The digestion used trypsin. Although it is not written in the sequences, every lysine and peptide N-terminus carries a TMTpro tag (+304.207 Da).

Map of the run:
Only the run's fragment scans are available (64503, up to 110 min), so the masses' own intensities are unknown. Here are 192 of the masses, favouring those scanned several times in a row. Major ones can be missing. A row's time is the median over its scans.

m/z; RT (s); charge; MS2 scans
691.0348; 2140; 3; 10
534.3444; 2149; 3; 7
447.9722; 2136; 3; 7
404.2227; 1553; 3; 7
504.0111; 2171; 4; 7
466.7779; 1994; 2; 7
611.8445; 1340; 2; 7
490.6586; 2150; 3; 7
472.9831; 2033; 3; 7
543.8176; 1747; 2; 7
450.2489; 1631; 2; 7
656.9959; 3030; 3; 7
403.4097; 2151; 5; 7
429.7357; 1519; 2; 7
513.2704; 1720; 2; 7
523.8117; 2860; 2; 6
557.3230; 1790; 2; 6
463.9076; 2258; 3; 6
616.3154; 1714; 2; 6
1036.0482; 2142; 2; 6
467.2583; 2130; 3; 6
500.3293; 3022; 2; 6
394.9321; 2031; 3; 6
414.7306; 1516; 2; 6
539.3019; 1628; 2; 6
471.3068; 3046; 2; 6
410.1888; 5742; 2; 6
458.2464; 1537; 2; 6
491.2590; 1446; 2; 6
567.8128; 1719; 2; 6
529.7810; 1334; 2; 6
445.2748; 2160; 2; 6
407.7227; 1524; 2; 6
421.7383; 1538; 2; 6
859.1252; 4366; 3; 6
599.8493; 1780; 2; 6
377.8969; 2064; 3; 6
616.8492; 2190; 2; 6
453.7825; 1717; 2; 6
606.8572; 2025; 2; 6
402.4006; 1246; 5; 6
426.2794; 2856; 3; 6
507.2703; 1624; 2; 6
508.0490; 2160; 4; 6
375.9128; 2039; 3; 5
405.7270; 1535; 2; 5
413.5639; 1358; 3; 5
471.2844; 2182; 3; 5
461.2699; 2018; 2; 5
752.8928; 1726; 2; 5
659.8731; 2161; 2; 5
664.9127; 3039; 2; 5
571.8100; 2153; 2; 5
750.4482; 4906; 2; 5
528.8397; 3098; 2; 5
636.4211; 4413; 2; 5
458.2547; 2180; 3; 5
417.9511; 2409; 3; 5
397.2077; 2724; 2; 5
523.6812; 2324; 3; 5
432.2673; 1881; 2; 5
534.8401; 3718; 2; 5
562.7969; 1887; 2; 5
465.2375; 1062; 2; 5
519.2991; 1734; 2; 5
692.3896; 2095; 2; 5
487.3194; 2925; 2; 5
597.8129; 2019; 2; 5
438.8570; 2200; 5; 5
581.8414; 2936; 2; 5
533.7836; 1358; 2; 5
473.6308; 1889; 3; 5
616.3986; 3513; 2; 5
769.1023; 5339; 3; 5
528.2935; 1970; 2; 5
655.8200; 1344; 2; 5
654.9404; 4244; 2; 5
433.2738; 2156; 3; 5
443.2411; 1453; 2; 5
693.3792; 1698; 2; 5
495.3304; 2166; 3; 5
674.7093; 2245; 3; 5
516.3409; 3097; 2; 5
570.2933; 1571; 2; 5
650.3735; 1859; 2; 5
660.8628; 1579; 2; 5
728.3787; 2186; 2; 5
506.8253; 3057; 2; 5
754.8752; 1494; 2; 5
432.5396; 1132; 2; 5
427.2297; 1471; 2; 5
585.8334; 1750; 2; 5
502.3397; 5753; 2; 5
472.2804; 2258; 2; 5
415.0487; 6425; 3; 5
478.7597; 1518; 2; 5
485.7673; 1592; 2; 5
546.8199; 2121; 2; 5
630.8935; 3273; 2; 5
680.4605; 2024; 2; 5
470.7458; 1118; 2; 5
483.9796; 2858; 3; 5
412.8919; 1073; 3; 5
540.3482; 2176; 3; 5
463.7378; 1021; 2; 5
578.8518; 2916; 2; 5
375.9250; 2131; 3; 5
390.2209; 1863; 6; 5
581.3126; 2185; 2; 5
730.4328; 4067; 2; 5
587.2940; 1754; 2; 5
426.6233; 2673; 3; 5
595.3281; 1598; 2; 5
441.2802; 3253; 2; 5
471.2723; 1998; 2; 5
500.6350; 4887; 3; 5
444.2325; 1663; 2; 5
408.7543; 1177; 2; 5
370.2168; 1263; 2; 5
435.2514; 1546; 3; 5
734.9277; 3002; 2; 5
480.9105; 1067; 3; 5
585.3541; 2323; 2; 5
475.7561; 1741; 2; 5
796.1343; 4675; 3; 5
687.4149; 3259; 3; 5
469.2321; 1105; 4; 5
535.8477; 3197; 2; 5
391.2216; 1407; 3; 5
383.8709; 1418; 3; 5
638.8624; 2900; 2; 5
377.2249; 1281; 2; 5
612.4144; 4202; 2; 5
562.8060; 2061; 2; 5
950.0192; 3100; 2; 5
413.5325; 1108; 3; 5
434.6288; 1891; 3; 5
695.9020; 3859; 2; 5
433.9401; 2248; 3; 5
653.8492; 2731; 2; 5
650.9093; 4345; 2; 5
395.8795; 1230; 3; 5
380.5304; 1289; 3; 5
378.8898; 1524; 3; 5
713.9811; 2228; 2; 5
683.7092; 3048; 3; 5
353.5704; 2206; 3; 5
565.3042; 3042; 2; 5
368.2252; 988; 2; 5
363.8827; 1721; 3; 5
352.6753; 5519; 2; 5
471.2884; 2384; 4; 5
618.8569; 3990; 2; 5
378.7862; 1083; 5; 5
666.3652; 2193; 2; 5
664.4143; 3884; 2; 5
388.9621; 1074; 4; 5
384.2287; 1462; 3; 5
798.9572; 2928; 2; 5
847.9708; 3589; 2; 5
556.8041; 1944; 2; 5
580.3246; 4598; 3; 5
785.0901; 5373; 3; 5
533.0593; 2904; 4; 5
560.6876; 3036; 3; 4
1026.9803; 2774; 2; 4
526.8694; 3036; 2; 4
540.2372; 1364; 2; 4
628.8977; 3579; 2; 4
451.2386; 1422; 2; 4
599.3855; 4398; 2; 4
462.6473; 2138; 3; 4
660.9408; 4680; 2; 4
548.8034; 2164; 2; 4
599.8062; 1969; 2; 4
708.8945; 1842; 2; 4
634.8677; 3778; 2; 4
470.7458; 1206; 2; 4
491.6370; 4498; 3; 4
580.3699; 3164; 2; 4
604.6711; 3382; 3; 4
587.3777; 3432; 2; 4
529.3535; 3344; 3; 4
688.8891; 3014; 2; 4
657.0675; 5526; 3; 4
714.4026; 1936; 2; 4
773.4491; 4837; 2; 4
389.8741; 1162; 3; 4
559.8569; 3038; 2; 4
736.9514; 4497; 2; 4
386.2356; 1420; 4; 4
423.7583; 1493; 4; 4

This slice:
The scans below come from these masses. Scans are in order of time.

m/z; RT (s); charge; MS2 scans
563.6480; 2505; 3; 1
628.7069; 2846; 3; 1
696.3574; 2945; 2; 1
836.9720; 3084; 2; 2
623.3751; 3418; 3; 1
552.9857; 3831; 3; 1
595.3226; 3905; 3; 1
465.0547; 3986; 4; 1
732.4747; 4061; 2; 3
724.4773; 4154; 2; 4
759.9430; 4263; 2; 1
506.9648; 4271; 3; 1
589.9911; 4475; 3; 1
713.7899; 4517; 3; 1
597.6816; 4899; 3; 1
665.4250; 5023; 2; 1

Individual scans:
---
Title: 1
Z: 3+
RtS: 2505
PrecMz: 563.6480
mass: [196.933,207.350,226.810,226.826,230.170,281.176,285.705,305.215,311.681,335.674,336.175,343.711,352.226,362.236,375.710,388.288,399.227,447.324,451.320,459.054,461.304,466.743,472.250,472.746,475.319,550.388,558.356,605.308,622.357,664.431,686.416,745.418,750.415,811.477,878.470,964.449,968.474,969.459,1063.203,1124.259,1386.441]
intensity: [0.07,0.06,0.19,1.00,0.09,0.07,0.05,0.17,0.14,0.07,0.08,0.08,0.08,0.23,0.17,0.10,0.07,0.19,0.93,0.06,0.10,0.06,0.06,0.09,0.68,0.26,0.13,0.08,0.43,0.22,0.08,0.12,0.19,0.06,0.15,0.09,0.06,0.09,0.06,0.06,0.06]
Matched peaks:
- 305.215: cleaved tag
- 362.236: b1+
- 447.324: a2+
- 451.320: y1+
- 475.319: b2+
- 550.388: y2+
- 558.356: b3-CH4SO+
- 622.357: b3+
- 664.431: y3+
- 686.416: b4-CH4SO+
- 750.415: b4+
- 878.470: b5+
Rank 1: GIM(+15.99)QQM(+15.99)NVK (prob. 99%)

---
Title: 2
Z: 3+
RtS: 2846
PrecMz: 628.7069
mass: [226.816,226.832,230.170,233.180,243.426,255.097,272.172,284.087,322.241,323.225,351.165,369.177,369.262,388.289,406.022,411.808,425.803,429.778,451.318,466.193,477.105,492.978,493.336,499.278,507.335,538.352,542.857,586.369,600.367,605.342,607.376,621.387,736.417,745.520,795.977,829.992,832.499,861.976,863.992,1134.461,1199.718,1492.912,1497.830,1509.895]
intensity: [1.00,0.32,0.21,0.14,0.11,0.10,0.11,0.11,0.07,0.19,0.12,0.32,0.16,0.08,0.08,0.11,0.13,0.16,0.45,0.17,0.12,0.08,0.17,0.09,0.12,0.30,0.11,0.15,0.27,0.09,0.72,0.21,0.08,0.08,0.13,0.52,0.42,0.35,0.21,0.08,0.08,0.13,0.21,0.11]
Matched peaks:
- 369.262: b1++
- 425.803: b2++
- 451.318: y1+
- 507.335: b3++
- 538.352: y2+
- 542.857: b4++
- 600.367: b5++
- 607.376: precursor-CH4SO+++
- 621.387: y3-CH4SO+
- 736.417: y4-CH4SO+
- 1199.718: b5+
Rank 1: KIYADM(+15.99)SK (prob. 99%)

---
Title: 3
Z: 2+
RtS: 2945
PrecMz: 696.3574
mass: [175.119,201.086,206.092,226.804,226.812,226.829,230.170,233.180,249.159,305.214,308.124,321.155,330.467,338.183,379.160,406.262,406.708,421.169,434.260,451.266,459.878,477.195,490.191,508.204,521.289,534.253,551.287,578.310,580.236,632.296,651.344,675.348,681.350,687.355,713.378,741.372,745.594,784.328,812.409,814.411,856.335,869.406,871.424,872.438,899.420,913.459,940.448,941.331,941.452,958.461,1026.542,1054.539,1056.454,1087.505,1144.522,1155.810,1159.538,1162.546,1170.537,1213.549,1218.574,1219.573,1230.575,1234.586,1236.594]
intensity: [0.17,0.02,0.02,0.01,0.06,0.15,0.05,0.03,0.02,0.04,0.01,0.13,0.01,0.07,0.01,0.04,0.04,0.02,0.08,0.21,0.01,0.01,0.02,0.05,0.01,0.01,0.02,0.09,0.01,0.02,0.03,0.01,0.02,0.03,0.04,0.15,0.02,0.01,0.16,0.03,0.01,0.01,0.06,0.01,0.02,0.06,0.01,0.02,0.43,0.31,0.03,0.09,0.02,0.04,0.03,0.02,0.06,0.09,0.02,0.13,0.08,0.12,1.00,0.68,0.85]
Matched peaks:
- 175.119: y1+
- 305.214: cleaved tag
- 308.124: internal SGY
- 321.155: y2-NH3+
- 338.183: y2+
- 379.160: internal SGYA
- 406.262: a1+
- 421.169: internal GYAE
- 434.260: b1+
- 451.266: y3+
- 521.289: b2+
- 578.310: b3+
- 651.344: y5+
- 687.355: precursor-H2O++
- 713.378: a4+
- 741.372: b4+
- 812.409: b5+
- 814.411: y6+
- 871.424: y7+
- 913.459: a6+
- 940.448: y8-H2O+
- 941.452: b6+
- 958.461: y8+
- 1026.542: a7+
- 1054.539: b7+
Rank 1: ESGYAEIYR (prob. 99%)

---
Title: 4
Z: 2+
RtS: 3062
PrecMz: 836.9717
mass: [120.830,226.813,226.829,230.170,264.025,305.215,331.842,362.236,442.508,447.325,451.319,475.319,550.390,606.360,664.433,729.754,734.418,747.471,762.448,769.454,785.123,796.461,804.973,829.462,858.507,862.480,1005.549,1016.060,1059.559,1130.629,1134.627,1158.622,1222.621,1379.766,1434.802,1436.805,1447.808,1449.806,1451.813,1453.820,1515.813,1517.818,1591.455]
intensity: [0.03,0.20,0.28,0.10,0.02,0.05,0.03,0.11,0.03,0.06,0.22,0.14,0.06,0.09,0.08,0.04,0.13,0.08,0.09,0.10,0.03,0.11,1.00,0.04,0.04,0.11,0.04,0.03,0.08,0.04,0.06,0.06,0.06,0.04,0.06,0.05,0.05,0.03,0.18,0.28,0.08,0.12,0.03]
Relative to scan 1, the neutral mass is about 15.99 Da lighter. The peaks in common include scan 1's b1+, b2+, y1+, y2+ and y3+. Moved by the same mass: scan 1's b3+ to 606.360, b4+ to 734.418, b5+ to 862.480.
Matched peaks:
- 305.215: cleaved tag
- 362.236: b1+
- 447.325: a2+
- 451.319: y1+
- 475.319: b2+
- 550.390: y2+
- 606.360: b3+
- 664.433: y3+
- 734.418: b4+
- 747.471: y4-CH4SO+
- 804.973: precursor-CH4SO++
- 862.480: b5+
- 1059.559: b7-CH4SO+
- 1134.627: y7-CH4SO+
- 1158.622: b8-CH4SO+
- 1222.621: b8+
Rank 1: GIMQQM(+15.99)NVK (prob. 99%)

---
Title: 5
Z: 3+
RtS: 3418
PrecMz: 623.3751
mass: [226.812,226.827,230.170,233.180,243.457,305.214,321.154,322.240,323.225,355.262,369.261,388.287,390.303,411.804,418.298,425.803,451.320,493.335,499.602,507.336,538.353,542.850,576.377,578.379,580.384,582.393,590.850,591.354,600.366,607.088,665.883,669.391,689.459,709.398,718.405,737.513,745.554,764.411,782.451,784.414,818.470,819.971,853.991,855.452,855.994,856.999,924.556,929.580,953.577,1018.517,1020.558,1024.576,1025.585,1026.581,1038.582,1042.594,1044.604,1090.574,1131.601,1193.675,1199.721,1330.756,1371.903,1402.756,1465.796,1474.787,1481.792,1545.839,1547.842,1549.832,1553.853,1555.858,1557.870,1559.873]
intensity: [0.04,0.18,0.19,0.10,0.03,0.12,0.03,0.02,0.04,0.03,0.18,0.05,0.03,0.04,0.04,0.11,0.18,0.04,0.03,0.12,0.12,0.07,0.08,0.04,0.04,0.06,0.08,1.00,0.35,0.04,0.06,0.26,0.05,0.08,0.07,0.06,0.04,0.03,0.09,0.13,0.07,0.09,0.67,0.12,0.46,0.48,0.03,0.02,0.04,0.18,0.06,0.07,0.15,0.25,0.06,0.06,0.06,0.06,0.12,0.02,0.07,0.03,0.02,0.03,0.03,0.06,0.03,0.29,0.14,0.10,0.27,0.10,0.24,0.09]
Relative to scan 2, the neutral mass is about 16.00 Da lighter. Shared peaks include that scan's b1++, b2++, b3++, b4++, b5+, b5++, y1+ and y2+.
Matched peaks:
- 305.214: cleaved tag
- 369.261: b1++
- 425.803: b2++
- 451.320: y1+
- 507.336: b3++
- 538.353: y2+
- 542.850: b4++
- 591.354: b5-H2O++
- 600.366: b5++
- 665.883: b6++
- 669.391: y3+
- 709.398: b7++
- 737.513: b1+
- 784.414: y4+
- 855.452: y5+
- 1018.517: y6+
- 1131.601: y7+
- 1199.721: b5+
- 1330.756: b6+
Rank 1: KIYADMSK (prob. 99%)

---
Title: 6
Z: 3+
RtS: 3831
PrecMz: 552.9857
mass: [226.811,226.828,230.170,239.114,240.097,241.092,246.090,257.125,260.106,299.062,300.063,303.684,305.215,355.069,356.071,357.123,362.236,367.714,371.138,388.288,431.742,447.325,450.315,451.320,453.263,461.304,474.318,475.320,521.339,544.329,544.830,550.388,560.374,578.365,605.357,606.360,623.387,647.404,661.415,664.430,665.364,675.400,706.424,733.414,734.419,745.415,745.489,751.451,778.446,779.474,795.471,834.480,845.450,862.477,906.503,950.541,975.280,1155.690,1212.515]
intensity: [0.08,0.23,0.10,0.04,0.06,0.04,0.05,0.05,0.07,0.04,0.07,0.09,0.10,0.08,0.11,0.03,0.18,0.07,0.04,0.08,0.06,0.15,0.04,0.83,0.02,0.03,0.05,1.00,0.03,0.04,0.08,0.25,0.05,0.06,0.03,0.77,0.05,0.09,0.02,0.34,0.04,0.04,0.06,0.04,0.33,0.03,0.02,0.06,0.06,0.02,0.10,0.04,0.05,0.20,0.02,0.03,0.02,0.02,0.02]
Against scan 4, this peptide measures about 15.99 Da lighter. Shared peaks include scan 4's b1+, b2+, b3+, b4+, b5+, y1+, y2+ and y3+.
Matched peaks:
- 246.090: internal MN
- 257.125: internal QQ
- 260.106: internal MQ
- 305.215: cleaved tag
- 362.236: b1+
- 447.325: a2+
- 451.320: y1+
- 475.320: b2+
- 550.388: y2+
- 578.365: a3+
- 606.360: b3+
- 647.404: y3-NH3+
- 664.430: y3+
- 706.424: a4+
- 734.419: b4+
- 778.446: y4-NH3+
- 795.471: y4+
- 834.480: a5+
- 845.450: b5-NH3+
- 862.477: b5+
- 906.503: y5-NH3+
Rank 1: GIMQQMNVK (prob. 99%)

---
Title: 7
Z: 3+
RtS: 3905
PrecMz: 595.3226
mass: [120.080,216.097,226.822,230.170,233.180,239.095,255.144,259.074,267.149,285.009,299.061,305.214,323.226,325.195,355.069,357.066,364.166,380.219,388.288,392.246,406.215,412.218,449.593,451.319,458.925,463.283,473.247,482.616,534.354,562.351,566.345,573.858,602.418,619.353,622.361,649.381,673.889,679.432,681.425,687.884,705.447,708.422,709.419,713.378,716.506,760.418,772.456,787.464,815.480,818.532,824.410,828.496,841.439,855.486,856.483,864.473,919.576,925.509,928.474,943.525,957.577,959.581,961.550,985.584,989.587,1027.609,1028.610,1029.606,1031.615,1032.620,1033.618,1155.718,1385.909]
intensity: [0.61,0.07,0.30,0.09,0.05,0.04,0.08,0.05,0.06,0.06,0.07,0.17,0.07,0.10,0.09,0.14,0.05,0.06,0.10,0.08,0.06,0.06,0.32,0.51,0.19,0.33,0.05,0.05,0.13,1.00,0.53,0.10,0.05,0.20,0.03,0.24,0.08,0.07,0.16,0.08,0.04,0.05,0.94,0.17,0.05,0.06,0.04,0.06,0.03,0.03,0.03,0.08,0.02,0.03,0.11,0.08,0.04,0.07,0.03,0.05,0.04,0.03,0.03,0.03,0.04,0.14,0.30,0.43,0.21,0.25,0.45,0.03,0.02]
Matched peaks:
- 120.080: imm F
- 216.097: internal SQ
- 305.214: cleaved tag
- 392.246: b1+
- 412.218: y4-H2O++
- 451.319: y1+
- 463.283: b2+
- 534.354: a3+
- 562.351: b3+
- 566.345: y2+
- 649.381: y3-CH4SO+
- 681.425: a4+
- 709.419: b4+
- 713.378: y3+
- 824.410: y4-NH3+
- 828.496: a5+
- 841.439: y4+
- 856.483: b5+
- 864.473: y5-CH4SO+
- 925.509: b6-H2O+
- 928.474: y5+
- 943.525: b6+
Rank 1: SAVFFSQM(+15.99)DK (prob. 99%)
Probably mixed in: VLSTLTPR [z=2] - b4+ 705.447, y7+ 787.464, b5+ 818.532, b6+ 919.576

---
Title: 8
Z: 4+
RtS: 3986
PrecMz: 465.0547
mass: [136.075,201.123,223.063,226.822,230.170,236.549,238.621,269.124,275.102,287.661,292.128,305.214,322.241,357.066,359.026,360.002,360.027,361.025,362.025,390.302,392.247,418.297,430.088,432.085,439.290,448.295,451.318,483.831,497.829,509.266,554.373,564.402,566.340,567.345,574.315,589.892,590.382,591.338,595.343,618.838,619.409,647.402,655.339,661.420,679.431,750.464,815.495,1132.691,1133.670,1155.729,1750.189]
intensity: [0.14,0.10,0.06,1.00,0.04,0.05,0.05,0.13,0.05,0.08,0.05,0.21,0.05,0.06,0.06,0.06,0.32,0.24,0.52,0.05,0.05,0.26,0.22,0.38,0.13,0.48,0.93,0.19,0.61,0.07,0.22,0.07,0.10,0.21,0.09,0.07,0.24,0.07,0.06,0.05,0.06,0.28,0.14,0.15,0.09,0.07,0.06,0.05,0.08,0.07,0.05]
Matched peaks:
- 305.214: cleaved tag
- 439.290: b3-H2O++
- 448.295: b3++
- 451.318: y1+
- 497.829: b4++
- 554.373: b5++
- 564.402: y2+
- 589.892: b6++
- 647.402: b7++
- 661.420: y3-H2O+
- 679.431: y3+
- 750.464: y4+
Rank 1: KASVLADIK (prob. 99%)

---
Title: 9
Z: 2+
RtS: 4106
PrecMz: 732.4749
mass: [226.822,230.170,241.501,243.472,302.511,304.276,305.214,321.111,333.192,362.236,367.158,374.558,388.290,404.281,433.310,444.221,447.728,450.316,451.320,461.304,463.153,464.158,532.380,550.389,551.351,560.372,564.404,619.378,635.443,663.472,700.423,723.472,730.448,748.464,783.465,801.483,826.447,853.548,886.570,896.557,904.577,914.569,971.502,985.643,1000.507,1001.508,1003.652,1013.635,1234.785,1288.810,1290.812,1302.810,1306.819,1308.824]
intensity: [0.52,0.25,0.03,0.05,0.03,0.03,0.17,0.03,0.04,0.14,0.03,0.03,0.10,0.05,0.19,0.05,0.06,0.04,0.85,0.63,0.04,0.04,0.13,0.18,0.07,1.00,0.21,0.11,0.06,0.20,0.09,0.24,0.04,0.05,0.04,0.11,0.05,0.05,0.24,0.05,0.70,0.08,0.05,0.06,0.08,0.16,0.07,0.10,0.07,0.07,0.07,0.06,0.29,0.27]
Matched peaks:
- 305.214: cleaved tag
- 362.236: b1+
- 433.310: a2+
- 451.320: y1+
- 461.304: b2+
- 532.380: a3+
- 550.389: y2+
- 560.372: b3+
- 663.472: y3+
- 723.472: precursor-H2O++
- 783.465: b5-H2O+
- 801.483: b5+
- 886.570: a6+
- 896.557: b6-H2O+
- 904.577: y5+
- 914.569: b6+
- 985.643: a7+
- 1003.652: y6+
- 1013.635: b7+
Rank 1: GVVP(+15.99)QLVK (prob. 75%)

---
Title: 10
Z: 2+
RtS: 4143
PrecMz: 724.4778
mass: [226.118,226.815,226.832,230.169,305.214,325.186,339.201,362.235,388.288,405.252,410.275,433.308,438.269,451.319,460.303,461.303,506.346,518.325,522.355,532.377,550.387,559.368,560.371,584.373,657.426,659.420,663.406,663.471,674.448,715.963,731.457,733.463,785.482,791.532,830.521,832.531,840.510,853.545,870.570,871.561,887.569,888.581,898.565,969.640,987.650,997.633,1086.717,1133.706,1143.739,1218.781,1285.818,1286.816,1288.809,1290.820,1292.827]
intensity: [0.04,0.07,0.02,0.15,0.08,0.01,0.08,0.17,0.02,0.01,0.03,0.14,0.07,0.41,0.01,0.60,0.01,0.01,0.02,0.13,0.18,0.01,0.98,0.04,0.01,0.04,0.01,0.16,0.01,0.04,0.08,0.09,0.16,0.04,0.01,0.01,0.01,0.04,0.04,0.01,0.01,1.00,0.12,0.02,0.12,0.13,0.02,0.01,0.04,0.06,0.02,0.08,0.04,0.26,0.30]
Matched peaks:
- 226.118: internal PQ
- 305.214: cleaved tag
- 325.186: internal VPQ
- 339.201: internal PQL
- 362.235: b1+
- 433.308: a2+
- 438.269: internal VPQL
- 451.319: y1+
- 461.303: b2+
- 532.377: a3+
- 550.387: y2+
- 560.371: b3+
- 657.426: b4+
- 663.471: y3+
- 715.963: precursor-NH3++
- 785.482: b5+
- 791.532: y4+
- 870.570: a6+
- 871.561: y5-NH3+
- 888.581: y5+
- 898.565: b6+
- 969.640: a7+
- 987.650: y6+
- 997.633: b7+
- 1086.717: y7+
Rank 1: GVVPQLVK (prob. 99%)

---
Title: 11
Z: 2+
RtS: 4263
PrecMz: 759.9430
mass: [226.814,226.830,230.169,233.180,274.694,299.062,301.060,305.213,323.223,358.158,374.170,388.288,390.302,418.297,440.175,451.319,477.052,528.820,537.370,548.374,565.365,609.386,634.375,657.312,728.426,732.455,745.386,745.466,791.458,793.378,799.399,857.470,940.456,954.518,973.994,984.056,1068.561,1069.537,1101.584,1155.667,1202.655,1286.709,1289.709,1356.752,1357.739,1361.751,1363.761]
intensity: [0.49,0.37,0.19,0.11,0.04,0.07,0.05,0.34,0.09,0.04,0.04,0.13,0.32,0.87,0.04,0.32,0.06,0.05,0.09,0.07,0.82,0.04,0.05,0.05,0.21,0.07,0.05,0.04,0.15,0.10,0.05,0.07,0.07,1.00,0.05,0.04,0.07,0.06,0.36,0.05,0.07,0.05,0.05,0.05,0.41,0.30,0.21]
Matched peaks:
- 305.213: cleaved tag
- 374.170: internal FPE
- 390.302: a1+
- 418.297: b1+
- 451.319: y1+
- 537.370: a2+
- 565.365: b2+
- 728.426: y3+
- 791.458: b4+
- 857.470: y4+
- 954.518: b5+
- 1068.561: b6+
- 1101.584: y6+
Rank 1: LFPEYNK (prob. 99%)

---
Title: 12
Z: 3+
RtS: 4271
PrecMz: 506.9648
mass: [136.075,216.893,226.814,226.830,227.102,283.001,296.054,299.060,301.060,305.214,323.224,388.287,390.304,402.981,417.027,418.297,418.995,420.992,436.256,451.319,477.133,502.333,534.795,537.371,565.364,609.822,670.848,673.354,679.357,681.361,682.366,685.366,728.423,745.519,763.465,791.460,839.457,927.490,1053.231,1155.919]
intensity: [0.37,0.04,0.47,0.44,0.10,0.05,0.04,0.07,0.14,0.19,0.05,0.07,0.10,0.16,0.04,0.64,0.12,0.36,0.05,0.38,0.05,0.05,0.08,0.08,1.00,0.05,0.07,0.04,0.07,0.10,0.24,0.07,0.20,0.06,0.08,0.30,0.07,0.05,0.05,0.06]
Same neutral mass as scan 11, in a different charge state and at about the same time. Shared peaks include that scan's b1+, b2+, b4+, y1+ and y3+.
Matched peaks:
- 136.075: imm Y
- 227.102: internal PE
- 305.214: cleaved tag
- 390.304: a1+
- 418.297: b1+
- 451.319: y1+
- 537.371: a2+
- 565.364: b2+
- 728.423: y3+
- 763.465: a4+
- 791.460: b4+
- 839.457: y4-H2O+
Rank 1: LFPEYNK (prob. 85%)

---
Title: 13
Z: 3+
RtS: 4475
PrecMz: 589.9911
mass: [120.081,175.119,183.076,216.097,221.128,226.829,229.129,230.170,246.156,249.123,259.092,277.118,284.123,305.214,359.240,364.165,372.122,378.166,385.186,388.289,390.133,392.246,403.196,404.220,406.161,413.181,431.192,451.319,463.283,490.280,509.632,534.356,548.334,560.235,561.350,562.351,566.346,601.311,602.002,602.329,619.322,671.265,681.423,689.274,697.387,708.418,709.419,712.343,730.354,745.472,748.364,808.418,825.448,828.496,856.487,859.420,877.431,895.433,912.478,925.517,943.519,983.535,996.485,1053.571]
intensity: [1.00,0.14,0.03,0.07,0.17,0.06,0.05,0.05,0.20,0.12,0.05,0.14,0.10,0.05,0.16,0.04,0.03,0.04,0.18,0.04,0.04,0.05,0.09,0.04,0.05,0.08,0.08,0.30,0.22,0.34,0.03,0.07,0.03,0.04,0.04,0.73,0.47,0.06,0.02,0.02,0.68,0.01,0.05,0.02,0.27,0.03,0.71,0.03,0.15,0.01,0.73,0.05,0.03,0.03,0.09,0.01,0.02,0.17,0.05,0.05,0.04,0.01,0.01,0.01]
Against scan 7, the neutral mass is about 15.99 Da lighter. Recurring here: scan 7's b1+, b2+, b3+, b4+, b5+, b6+, y1+ and y2+. Shifted by that mass: scan 7's y3+ to 697.387, y4+ to 825.448, y5+ to 912.478.
Matched peaks:
- 120.081: imm F
- 216.097: internal SQ
- 305.214: cleaved tag
- 392.246: b1+
- 404.220: y4-H2O++
- 451.319: y1+
- 463.283: b2+
- 534.356: a3+
- 548.334: y2-H2O+
- 562.351: b3+
- 566.346: y2+
- 681.423: a4+
- 697.387: y3+
- 709.419: b4+
- 808.418: y4-NH3+
- 825.448: y4+
- 828.496: a5+
- 856.487: b5+
- 912.478: y5+
- 925.517: b6-H2O+
- 943.519: b6+
- 1053.571: b7-H2O+
Rank 1: SAVFFSQMDK (prob. 99%)

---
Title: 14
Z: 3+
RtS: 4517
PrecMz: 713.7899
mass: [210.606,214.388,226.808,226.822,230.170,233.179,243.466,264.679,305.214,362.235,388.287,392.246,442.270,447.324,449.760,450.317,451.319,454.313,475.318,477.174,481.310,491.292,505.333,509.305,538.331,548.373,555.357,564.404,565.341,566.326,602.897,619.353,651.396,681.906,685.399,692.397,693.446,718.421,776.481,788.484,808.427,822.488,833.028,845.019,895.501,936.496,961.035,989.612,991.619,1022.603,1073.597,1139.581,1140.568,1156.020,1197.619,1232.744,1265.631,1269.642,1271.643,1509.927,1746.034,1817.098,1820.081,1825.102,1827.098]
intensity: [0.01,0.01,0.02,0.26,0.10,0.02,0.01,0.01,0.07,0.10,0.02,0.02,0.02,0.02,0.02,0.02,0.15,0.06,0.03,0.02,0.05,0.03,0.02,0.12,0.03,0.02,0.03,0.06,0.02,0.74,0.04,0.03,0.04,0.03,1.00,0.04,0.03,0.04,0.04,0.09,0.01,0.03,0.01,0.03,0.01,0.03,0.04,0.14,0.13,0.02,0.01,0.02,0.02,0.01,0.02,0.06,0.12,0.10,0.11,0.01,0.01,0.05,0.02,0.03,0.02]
Matched peaks:
- 305.214: cleaved tag
- 362.235: b1+
- 447.324: a2+
- 451.319: y1+
- 454.313: b3++
- 475.318: b2+
- 564.404: y2+
- 602.897: b6++
- 693.446: y3+
- 788.484: b9++
- 822.488: y4+
- 833.028: y9++
- 845.019: b10++
- 1022.603: y6+
- 1232.744: y8+
Rank 1: GIKPLSLEEIK (prob. 99%)

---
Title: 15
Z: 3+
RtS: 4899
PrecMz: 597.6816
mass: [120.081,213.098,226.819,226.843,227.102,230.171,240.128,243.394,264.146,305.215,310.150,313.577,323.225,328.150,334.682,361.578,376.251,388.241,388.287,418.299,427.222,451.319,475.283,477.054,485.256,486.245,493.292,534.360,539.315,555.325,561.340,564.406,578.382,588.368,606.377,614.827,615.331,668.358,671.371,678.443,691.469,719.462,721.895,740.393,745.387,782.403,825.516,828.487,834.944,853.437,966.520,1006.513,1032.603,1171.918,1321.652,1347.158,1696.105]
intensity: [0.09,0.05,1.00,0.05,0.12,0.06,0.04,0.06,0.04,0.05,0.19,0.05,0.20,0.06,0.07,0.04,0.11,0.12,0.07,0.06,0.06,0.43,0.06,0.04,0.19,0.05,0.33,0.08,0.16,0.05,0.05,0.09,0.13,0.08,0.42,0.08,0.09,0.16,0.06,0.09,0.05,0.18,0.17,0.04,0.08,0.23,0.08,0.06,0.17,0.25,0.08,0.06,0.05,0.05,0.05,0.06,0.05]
Matched peaks:
- 120.081: imm F
- 305.215: cleaved tag
- 376.251: b1+
- 451.319: y1+
- 539.315: b2+
- 564.406: y2+
- 668.358: b3+
- 678.443: y3+
- 782.403: b4+
- 825.516: y4+
- 853.437: b5+
- 966.520: b6+
Rank 1: AYENALFNLK (prob. 99%)

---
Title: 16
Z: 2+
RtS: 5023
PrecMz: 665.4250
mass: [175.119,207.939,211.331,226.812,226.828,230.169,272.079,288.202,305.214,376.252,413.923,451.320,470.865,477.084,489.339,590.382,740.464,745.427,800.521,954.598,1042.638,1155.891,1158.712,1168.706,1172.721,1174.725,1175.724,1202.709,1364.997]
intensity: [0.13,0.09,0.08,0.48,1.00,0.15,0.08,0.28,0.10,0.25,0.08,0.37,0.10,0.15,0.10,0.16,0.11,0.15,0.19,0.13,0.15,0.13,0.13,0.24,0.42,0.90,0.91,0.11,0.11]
Matched peaks:
- 175.119: y1+
- 288.202: y2+
- 305.214: cleaved tag
- 376.252: b1+
- 489.339: b2+
- 590.382: b3+
- 740.464: y6+
- 800.521: b5+
- 954.598: y8+
- 1042.638: b7+
Rank 1: ALTPLLEIR (prob. 99%)

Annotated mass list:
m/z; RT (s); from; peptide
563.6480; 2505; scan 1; GIM(+15.99)QQM(+15.99)NVK
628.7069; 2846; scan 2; KIYADM(+15.99)SK
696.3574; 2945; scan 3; ESGYAEIYR
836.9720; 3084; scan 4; GIMQQM(+15.99)NVK
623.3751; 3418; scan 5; KIYADMSK
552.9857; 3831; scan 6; GIMQQMNVK
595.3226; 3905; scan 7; SAVFFSQM(+15.99)DK
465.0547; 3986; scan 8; KASVLADIK
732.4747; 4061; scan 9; GVVP(+15.99)QLVK (uncertain)
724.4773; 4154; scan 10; GVVPQLVK
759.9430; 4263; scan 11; LFPEYNK
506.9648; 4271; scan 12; LFPEYNK
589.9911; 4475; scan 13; SAVFFSQMDK
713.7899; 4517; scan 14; GIKPLSLEEIK
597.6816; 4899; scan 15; AYENALFNLK
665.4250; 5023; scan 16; ALTPLLEIR